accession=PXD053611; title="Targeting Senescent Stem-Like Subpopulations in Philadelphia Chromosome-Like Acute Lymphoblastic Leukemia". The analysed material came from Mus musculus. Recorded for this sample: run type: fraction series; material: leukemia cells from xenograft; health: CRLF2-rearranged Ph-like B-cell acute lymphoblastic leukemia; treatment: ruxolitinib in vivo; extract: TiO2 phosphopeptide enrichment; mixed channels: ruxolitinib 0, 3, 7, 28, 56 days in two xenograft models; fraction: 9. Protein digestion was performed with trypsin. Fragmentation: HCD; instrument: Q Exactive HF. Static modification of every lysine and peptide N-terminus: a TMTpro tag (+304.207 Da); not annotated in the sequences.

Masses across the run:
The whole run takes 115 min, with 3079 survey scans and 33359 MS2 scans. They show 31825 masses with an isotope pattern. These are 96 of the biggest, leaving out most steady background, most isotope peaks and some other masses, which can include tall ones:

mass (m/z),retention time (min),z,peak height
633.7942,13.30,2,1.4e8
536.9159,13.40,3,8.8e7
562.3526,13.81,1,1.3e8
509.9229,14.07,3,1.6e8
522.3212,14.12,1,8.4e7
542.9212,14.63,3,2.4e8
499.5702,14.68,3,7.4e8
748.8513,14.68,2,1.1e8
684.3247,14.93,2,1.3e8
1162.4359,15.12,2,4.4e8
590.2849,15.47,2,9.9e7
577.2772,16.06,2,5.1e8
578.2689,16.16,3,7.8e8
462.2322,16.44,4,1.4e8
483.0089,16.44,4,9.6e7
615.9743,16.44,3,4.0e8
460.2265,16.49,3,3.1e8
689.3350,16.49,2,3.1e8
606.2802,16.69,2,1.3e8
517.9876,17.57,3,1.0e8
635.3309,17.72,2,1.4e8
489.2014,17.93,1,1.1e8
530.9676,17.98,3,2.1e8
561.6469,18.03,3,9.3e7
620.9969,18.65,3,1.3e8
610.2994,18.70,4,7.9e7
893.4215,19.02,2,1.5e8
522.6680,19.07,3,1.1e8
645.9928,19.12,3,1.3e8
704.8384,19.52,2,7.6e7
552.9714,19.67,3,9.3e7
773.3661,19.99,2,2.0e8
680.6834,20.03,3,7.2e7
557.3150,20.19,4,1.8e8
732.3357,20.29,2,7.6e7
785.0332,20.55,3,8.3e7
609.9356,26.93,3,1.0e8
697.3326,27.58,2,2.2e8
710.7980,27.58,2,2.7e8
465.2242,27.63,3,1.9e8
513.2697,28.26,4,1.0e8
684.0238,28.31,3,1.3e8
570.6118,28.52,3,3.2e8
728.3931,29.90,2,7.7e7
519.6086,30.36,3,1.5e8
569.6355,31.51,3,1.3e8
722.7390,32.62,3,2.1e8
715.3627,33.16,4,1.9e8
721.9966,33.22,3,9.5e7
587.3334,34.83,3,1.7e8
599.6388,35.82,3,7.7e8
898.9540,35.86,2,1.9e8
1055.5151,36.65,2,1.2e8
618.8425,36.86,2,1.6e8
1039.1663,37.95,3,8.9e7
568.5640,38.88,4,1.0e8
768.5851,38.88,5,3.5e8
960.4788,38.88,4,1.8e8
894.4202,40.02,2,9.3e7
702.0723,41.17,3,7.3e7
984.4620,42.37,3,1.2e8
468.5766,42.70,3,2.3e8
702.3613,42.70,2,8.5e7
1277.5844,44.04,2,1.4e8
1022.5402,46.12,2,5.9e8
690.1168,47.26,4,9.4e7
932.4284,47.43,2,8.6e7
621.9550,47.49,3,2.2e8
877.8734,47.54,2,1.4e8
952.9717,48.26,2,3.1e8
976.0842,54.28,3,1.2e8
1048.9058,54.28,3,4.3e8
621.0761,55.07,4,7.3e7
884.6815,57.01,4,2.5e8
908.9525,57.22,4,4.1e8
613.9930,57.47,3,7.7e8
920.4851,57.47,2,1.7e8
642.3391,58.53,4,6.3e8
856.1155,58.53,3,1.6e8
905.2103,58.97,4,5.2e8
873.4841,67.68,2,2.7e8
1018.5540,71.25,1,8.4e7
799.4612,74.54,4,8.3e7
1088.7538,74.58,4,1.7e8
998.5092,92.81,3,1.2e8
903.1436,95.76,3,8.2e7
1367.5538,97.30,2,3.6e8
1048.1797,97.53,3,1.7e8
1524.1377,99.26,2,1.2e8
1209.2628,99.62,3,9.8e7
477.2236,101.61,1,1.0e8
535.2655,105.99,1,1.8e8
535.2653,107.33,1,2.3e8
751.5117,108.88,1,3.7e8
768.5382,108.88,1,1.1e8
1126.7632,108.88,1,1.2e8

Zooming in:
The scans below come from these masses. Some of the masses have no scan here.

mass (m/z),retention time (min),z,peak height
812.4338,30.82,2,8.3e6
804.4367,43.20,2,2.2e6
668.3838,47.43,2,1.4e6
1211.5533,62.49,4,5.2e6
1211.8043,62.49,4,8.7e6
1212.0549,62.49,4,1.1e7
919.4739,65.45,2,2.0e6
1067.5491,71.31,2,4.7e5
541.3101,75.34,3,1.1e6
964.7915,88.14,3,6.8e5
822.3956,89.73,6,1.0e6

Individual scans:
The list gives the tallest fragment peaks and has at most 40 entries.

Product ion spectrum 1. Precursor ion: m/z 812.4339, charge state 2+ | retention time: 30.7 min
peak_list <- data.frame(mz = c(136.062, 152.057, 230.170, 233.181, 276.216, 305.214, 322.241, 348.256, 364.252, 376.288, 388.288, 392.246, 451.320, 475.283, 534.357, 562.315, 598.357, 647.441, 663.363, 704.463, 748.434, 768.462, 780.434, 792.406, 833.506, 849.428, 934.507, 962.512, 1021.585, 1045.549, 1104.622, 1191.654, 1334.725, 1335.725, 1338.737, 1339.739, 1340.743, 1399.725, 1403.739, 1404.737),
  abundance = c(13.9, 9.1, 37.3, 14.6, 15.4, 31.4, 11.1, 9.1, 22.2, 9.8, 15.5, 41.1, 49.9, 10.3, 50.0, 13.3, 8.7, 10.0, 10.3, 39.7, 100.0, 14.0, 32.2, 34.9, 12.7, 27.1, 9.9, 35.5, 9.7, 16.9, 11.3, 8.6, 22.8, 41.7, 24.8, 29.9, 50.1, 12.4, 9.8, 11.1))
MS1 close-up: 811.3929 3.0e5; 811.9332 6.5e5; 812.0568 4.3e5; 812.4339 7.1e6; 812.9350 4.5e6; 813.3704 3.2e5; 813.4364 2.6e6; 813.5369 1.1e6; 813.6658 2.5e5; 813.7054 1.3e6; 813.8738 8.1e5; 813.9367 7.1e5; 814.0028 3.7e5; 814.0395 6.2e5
Likeliest peptide: SM[+15.9949]STDALM[+15.9949]K (medium, 65%); AADTYEAM[+15.9949]K (very low, 10%)
Different peptides fit this precursor.
Explained peaks, taking the likeliest candidate: tag ion at 305.21; a_1 at 364.25; b_1 at 392.25; y_1 at 451.32; b_2-64 at 475.28; y_2-64 at 534.36; b_3-64 at 562.32; y_2 at 598.36; y_3-64 at 647.44; b_4-64 at 663.36; prec-64^2 at 780.43; y_5-64 at 833.51; b_6-64 at 849.43; b_7-64 at 962.51; y_7-64 at 1021.59

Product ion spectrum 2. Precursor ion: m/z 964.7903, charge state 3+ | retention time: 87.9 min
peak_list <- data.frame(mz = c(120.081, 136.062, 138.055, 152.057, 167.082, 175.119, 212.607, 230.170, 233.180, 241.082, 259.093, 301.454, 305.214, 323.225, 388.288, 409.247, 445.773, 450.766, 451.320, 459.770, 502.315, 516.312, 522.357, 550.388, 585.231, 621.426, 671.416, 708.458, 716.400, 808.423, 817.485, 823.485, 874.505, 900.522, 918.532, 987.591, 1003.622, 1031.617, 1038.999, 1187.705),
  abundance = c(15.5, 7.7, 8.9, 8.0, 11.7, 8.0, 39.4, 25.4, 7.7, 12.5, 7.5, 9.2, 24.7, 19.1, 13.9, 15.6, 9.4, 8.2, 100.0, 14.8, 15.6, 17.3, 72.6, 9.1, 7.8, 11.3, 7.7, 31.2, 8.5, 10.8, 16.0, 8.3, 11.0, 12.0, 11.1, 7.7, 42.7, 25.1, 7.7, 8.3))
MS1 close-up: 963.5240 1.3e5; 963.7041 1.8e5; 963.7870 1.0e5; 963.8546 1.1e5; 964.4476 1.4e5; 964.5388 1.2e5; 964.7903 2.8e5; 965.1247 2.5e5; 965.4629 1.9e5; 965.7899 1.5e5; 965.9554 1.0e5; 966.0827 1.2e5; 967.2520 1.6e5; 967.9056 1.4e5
Likeliest peptide: RNLETLPSFS[+79.9663]S[+79.9663]DEEDSVAK (medium, 65%); RNLETLPS[+79.9663]FSS[+79.9663]DEEDSVAK (very low, 30%)
Positional isomers that this scan does not fully resolve.
Explained peaks, taking the likeliest candidate: imm. F at 120.08; int. EE-18 at 241.08; int. EE at 259.09; tag ion at 305.21; b_4^2 at 409.25; b_5-18^2 at 450.77; y_1 at 451.32; b_5^2 at 459.77; b_6^2 at 516.31; y_2 at 522.36; y_3 at 621.43; b_3-17 at 671.42; y_4 at 708.46; b_10-98^2 at 716.40; b_4 at 817.49; y_5 at 823.49; b_5-18 at 900.52; b_5 at 918.53; a_6 at 1003.62; b_6 at 1031.62

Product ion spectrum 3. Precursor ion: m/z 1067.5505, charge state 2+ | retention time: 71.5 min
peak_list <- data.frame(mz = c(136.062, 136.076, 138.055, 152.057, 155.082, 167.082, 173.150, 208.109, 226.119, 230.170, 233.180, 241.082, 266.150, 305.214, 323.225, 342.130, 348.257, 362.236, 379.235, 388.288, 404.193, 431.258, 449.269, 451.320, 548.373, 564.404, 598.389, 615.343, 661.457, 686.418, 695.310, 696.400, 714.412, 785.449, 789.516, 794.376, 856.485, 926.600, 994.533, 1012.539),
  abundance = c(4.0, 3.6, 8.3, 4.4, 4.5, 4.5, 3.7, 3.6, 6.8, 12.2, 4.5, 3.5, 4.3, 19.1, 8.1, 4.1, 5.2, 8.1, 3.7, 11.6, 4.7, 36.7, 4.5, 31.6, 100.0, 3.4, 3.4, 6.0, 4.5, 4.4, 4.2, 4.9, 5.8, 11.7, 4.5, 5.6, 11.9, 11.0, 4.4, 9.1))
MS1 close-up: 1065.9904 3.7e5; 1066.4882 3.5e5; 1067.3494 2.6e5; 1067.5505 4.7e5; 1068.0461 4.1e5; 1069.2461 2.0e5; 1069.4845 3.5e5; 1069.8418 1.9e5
Likeliest peptide: GS[+79.9663]PSVAASS[+79.9663]PPAIPK (medium, 75%); GS[+79.9663]PSVAAS[+79.9663]SPPAIPK (very low, 20%)
Positional isomers that this scan does not fully resolve.
Explained peaks, taking the likeliest candidate: int. PPA at 266.15; tag ion at 305.21; b_1 at 362.24; int. PPAI at 379.24; b_2-98 at 431.26; y_1 at 451.32; y_2 at 548.37; b_4-98 at 615.34; y_3 at 661.46; b_4-18 at 695.31; b_5-98 at 714.41; b_6-98 at 785.45; b_5-18 at 794.38; b_7-98 at 856.49; y_6 at 926.60

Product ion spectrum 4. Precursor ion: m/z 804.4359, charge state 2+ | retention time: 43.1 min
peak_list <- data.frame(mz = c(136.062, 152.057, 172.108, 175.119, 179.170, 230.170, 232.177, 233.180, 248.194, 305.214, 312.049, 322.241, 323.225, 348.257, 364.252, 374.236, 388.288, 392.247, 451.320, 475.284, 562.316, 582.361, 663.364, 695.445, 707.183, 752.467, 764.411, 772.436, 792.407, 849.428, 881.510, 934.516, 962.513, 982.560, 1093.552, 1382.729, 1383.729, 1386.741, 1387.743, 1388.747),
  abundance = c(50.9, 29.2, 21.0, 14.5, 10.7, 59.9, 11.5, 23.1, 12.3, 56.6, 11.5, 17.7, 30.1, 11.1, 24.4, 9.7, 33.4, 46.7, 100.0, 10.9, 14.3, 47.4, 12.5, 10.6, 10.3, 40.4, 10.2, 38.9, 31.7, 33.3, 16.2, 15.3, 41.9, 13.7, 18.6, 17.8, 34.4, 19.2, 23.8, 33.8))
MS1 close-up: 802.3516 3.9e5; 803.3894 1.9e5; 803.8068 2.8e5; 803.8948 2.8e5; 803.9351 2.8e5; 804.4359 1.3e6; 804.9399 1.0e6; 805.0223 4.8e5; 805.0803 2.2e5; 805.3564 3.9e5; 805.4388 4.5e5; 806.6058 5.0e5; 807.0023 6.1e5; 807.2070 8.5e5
Likeliest peptide: SM[+15.9949]STDALMK (high, 99%)
Explained peaks: tag ion at 305.21; a_1 at 364.25; b_1 at 392.25; y_1 at 451.32; b_2-64 at 475.28; b_3-64 at 562.32; y_2 at 582.36; b_4-64 at 663.36; y_3 at 695.45; prec-64^2 at 772.44; b_6-64 at 849.43; y_5 at 881.51; b_7-64 at 962.51; y_6 at 982.56; b_8-64 at 1093.55

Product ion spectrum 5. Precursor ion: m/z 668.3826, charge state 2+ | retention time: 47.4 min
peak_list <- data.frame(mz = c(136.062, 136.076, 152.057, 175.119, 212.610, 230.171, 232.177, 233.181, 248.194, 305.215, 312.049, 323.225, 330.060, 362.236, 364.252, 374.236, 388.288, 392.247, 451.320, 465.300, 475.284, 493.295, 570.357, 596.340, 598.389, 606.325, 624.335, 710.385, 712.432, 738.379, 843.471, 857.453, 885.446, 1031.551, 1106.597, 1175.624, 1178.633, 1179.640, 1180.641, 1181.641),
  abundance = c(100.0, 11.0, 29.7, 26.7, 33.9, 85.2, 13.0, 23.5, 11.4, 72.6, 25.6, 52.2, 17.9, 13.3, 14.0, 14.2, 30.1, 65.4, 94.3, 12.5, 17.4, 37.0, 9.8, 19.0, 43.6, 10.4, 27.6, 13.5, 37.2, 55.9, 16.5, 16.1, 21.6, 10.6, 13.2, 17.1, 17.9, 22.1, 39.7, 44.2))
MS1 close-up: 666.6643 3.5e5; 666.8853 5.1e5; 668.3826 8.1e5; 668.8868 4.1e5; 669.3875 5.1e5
Likeliest peptide: not identified

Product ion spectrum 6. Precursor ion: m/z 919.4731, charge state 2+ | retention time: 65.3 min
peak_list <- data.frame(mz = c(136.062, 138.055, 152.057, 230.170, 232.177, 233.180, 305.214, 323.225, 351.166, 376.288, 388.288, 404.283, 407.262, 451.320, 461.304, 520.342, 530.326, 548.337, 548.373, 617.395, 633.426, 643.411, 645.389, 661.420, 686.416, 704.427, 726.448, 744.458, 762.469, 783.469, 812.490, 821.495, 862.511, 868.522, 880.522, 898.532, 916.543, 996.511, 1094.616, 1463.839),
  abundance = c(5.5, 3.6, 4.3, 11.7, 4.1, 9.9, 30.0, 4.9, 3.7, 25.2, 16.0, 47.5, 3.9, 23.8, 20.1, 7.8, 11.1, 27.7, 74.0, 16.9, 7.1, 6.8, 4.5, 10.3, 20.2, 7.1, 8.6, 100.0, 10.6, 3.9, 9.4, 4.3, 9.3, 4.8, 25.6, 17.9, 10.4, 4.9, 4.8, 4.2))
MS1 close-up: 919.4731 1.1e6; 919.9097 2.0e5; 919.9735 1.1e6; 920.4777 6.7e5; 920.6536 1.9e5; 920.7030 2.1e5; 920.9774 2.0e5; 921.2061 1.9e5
Likeliest peptide: VGSLT[+79.9663]PPSS[+79.9663]PK (fairly high, 95%)
Explained peaks: tag ion at 305.21; a_1 at 376.29; b_1 at 404.28; y_1 at 451.32; b_2 at 461.30; a_3 at 520.34; b_3-18 at 530.33; b_3 at 548.34; y_2 at 548.37; y_3-98 at 617.40; a_4 at 633.43; b_4-18 at 643.41; b_4 at 661.42; y_4-98 at 704.43; b_5-98 at 744.46; y_6-98 at 898.53; y_6 at 996.51

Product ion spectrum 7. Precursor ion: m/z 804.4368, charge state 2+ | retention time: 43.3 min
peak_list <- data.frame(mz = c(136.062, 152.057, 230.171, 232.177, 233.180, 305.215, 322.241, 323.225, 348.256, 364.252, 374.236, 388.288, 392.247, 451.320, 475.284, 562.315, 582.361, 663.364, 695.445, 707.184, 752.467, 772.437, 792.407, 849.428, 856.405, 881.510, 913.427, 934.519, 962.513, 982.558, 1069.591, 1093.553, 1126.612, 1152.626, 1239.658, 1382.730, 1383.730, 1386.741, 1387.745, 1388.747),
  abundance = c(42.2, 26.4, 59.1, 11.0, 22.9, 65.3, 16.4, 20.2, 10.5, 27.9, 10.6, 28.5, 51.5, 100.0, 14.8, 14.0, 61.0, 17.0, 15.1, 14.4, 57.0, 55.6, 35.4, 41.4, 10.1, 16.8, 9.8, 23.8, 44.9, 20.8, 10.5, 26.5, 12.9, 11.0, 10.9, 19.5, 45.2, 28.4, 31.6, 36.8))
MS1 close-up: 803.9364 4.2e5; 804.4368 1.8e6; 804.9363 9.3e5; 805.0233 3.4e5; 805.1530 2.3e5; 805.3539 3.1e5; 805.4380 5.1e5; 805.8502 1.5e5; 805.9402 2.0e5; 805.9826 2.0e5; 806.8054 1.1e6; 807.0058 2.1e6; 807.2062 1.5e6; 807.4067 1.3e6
Same precursor as scan 4 and at about the same time. Recurring here: scan 4's b_1, y_1, y_2, y_3, y_5 and y_6.
Likeliest peptide: SM[+15.9949]STDALMK (high, 99%)
Explained peaks: tag ion at 305.22; a_1 at 364.25; b_1 at 392.25; y_1 at 451.32; b_2-64 at 475.28; b_3-64 at 562.32; y_2 at 582.36; b_4-64 at 663.36; y_3 at 695.45; prec-64^2 at 772.44; b_6-64 at 849.43; y_5 at 881.51; b_6 at 913.43; b_7-64 at 962.51; y_6 at 982.56; y_7 at 1069.59; b_8-64 at 1093.55; y_8-64 at 1152.63

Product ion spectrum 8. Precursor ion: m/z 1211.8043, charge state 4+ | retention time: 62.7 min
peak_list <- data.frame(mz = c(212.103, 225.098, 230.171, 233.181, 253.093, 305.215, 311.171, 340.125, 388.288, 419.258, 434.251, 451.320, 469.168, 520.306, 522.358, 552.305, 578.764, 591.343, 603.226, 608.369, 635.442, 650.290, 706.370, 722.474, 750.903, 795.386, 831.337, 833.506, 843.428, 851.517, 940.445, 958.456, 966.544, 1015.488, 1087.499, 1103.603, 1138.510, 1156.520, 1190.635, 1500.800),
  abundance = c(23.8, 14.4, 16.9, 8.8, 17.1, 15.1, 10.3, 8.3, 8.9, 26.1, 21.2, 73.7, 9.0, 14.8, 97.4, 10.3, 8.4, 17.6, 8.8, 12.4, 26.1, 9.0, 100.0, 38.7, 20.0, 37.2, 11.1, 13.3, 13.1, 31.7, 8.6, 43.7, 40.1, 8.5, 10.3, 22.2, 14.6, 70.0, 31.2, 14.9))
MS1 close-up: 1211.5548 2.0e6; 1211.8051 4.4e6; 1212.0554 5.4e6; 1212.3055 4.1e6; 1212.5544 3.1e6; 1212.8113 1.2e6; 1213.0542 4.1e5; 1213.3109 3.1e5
Likeliest peptide: NTADHDES[+79.9663]PPRTPTGNAPSSESDIDISS[+79.9663]PNVSHDESIAK isolated at M+1 (low, 55%); NTADHDES[+79.9663]PPRT[+79.9663]PTGNAPSSESDIDISSPNVSHDESIAK isolated at M+1 (very low, 10%); NTADHDES[+79.9663]PPRTPTGNAPSSES[+79.9663]DIDISSPNVSHDESIAK isolated at M+1 (very low, 5%)
Positional isomers that this scan does not fully resolve.
Explained peaks, taking the likeliest candidate: int. PN at 212.10; int. SH at 225.10; int. DH at 253.09; tag ion at 305.22; int. PNV at 311.17; int. SHD at 340.13; b_1 at 419.26; y_1 at 451.32; int. SHDE at 469.17; b_2 at 520.31; y_2 at 522.36; y_7^2 at 552.31; b_8-98^2 at 578.76; b_3 at 591.34; int. PSSESD at 603.23; y_3 at 635.44; int. PNVSHD at 650.29; b_4 at 706.37; y_4 at 722.47; y_11^2 at 750.90; y_5-18 at 833.51; b_5 at 843.43; y_5 at 851.52; b_6-18 at 940.45; b_6 at 958.46; y_6 at 966.54; b_7 at 1087.50; y_7 at 1103.60; b_8-98 at 1156.52; y_8 at 1190.64; y_11 at 1500.80

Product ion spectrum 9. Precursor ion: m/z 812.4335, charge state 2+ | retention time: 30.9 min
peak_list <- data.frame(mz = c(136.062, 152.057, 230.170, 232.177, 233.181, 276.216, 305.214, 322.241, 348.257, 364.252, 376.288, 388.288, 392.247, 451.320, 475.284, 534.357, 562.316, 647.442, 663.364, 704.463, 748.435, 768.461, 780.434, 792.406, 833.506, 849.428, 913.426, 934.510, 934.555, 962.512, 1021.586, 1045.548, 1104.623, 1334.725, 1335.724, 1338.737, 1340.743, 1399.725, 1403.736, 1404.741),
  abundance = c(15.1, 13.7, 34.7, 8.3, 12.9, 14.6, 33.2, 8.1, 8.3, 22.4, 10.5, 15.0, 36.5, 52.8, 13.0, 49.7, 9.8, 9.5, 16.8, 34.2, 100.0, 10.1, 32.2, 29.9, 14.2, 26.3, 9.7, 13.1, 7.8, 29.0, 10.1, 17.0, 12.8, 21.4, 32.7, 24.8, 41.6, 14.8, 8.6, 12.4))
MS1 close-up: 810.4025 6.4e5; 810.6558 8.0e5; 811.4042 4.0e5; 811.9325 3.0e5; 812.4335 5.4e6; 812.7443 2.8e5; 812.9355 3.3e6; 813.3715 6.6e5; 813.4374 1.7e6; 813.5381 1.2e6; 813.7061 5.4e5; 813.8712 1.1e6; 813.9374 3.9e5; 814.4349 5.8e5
Relative to scan 7, this peptide measures about 15.99 Da heavier. Shared peaks include scan 7's b_1, b_6 and y_1.
Likeliest peptide: SM[+15.9949]STDALM[+15.9949]K (fairly high, 90%)
Explained peaks: tag ion at 305.21; a_1 at 364.25; b_1 at 392.25; y_1 at 451.32; b_2-64 at 475.28; y_2-64 at 534.36; b_3-64 at 562.32; y_3-64 at 647.44; b_4-64 at 663.36; prec-64^2 at 780.43; y_5-64 at 833.51; b_6-64 at 849.43; b_6 at 913.43; y_6-64 at 934.56; b_7-64 at 962.51; y_7-64 at 1021.59

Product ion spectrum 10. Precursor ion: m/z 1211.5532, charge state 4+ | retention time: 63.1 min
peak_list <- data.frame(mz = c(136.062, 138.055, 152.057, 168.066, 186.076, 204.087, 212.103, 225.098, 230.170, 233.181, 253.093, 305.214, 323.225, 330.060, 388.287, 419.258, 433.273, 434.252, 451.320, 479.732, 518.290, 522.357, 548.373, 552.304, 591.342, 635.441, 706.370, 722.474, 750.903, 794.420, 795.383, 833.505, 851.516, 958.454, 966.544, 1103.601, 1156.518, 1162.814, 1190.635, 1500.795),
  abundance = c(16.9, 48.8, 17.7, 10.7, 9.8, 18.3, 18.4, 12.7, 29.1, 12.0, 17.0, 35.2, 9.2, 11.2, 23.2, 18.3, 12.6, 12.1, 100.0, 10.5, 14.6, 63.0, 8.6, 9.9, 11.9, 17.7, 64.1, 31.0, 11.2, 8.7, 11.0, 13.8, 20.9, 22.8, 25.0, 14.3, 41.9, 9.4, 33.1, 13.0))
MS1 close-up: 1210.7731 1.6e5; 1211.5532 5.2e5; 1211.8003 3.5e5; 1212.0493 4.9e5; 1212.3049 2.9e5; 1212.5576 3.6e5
Likeliest peptide: NTADHDES[+79.9663]PPRTPTGNAPSSESDIDISS[+79.9663]PNVSHDESIAK (very low, 15%); NTADHDES[+79.9663]PPRT[+79.9663]PTGNAPSSESDIDISSPNVSHDESIAK (very low, 15%); NTADHDES[+79.9663]PPRTPTGNAPSSES[+79.9663]DIDISSPNVSHDESIAK (very low, 10%); NTADHDES[+79.9663]PPRTPTGNAPSSESDIDIS[+79.9663]SPNVSHDESIAK (very low, 10%)
Positional isomers that this scan does not fully resolve.
Explained peaks, taking the likeliest candidate: int. PN at 212.10; int. SH at 225.10; int. DH at 253.09; tag ion at 305.21; b_1 at 419.26; y_1 at 451.32; b_6^2 at 479.73; y_2 at 522.36; y_7^2 at 552.30; b_3 at 591.34; y_3 at 635.44; b_4 at 706.37; y_4 at 722.47; y_11^2 at 750.90; y_5-18 at 833.51; y_5 at 851.52; b_6 at 958.45; y_6 at 966.54; y_7 at 1103.60; b_8-98 at 1156.52; y_8 at 1190.64; y_11 at 1500.80

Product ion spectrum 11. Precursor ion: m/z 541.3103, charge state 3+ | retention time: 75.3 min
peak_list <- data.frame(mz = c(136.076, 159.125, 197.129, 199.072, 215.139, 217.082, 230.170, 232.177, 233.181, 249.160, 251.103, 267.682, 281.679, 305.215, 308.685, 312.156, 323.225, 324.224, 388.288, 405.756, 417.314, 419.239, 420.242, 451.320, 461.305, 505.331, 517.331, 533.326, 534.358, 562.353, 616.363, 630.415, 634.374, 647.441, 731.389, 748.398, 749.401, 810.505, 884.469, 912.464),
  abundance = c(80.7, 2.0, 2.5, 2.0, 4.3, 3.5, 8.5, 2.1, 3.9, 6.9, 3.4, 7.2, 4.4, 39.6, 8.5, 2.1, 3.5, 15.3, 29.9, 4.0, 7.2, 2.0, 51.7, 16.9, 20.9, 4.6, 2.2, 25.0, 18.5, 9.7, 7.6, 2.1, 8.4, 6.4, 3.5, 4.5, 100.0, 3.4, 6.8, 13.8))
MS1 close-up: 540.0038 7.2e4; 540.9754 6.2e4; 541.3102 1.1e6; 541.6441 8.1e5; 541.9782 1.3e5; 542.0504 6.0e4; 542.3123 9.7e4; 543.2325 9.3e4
Likeliest peptide: no reliable match

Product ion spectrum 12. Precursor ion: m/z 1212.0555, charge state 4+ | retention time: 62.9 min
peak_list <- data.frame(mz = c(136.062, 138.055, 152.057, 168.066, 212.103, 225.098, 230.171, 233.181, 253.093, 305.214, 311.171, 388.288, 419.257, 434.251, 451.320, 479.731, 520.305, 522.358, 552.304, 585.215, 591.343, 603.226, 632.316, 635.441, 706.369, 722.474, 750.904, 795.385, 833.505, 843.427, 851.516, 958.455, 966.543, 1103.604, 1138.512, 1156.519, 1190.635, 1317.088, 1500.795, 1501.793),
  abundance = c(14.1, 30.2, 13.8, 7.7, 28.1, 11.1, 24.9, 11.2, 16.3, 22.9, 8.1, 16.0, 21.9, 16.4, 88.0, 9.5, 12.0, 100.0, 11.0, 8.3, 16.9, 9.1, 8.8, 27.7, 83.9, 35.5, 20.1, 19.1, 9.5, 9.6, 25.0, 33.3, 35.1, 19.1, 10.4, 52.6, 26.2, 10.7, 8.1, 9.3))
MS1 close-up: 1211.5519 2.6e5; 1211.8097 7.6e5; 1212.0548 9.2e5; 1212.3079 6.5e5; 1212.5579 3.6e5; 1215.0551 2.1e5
Likeliest peptide: NTADHDES[+79.9663]PPRTPTGNAPSSESDIDISS[+79.9663]PNVSHDESIAK isolated at M+2 (low, 40%); NTADHDESPPRT[+79.9663]PTGNAPSSESDIDISS[+79.9663]PNVSHDESIAK isolated at M+2 (very low, 10%); NTADHDES[+79.9663]PPRT[+79.9663]PTGNAPSSESDIDISSPNVSHDESIAK isolated at M+2 (very low, 5%)
Positional isomers that this scan does not fully resolve.
Explained peaks, taking the likeliest candidate: int. PN at 212.10; int. SH at 225.10; int. DH at 253.09; tag ion at 305.21; int. PNV at 311.17; b_1 at 419.26; y_1 at 451.32; b_6^2 at 479.73; b_2 at 520.31; y_2 at 522.36; y_7^2 at 552.30; b_3 at 591.34; int. PSSESD at 603.23; y_3 at 635.44; b_4 at 706.37; y_4 at 722.47; y_11^2 at 750.90; y_5-18 at 833.51; b_5 at 843.43; y_5 at 851.52; b_6 at 958.46; y_6 at 966.54; y_7 at 1103.60; b_8-98 at 1156.52; y_8 at 1190.64; y_11 at 1500.80; y_11 isotope at 1501.79

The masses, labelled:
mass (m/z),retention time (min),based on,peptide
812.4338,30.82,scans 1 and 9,SM[+15.9949]STDALM[+15.9949]K
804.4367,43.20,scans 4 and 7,SM[+15.9949]STDALMK
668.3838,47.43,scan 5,no label
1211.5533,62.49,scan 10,NTADHDES[+79.9663]PPRTPTGNAPSSESDIDISS[+79.9663]PNVSHDESIAK (only a guess)
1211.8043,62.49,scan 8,NTADHDES[+79.9663]PPRTPTGNAPSSESDIDISS[+79.9663]PNVSHDESIAK isolated at M+1 (uncertain)
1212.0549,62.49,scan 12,NTADHDES[+79.9663]PPRTPTGNAPSSESDIDISS[+79.9663]PNVSHDESIAK isolated at M+2 (only a guess)
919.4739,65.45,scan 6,VGSLT[+79.9663]PPSS[+79.9663]PK
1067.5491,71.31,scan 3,GS[+79.9663]PSVAASS[+79.9663]PPAIPK (site uncertain)
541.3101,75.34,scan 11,no label
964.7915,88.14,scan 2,RNLETLPSFS[+79.9663]S[+79.9663]DEEDSVAK (site uncertain)
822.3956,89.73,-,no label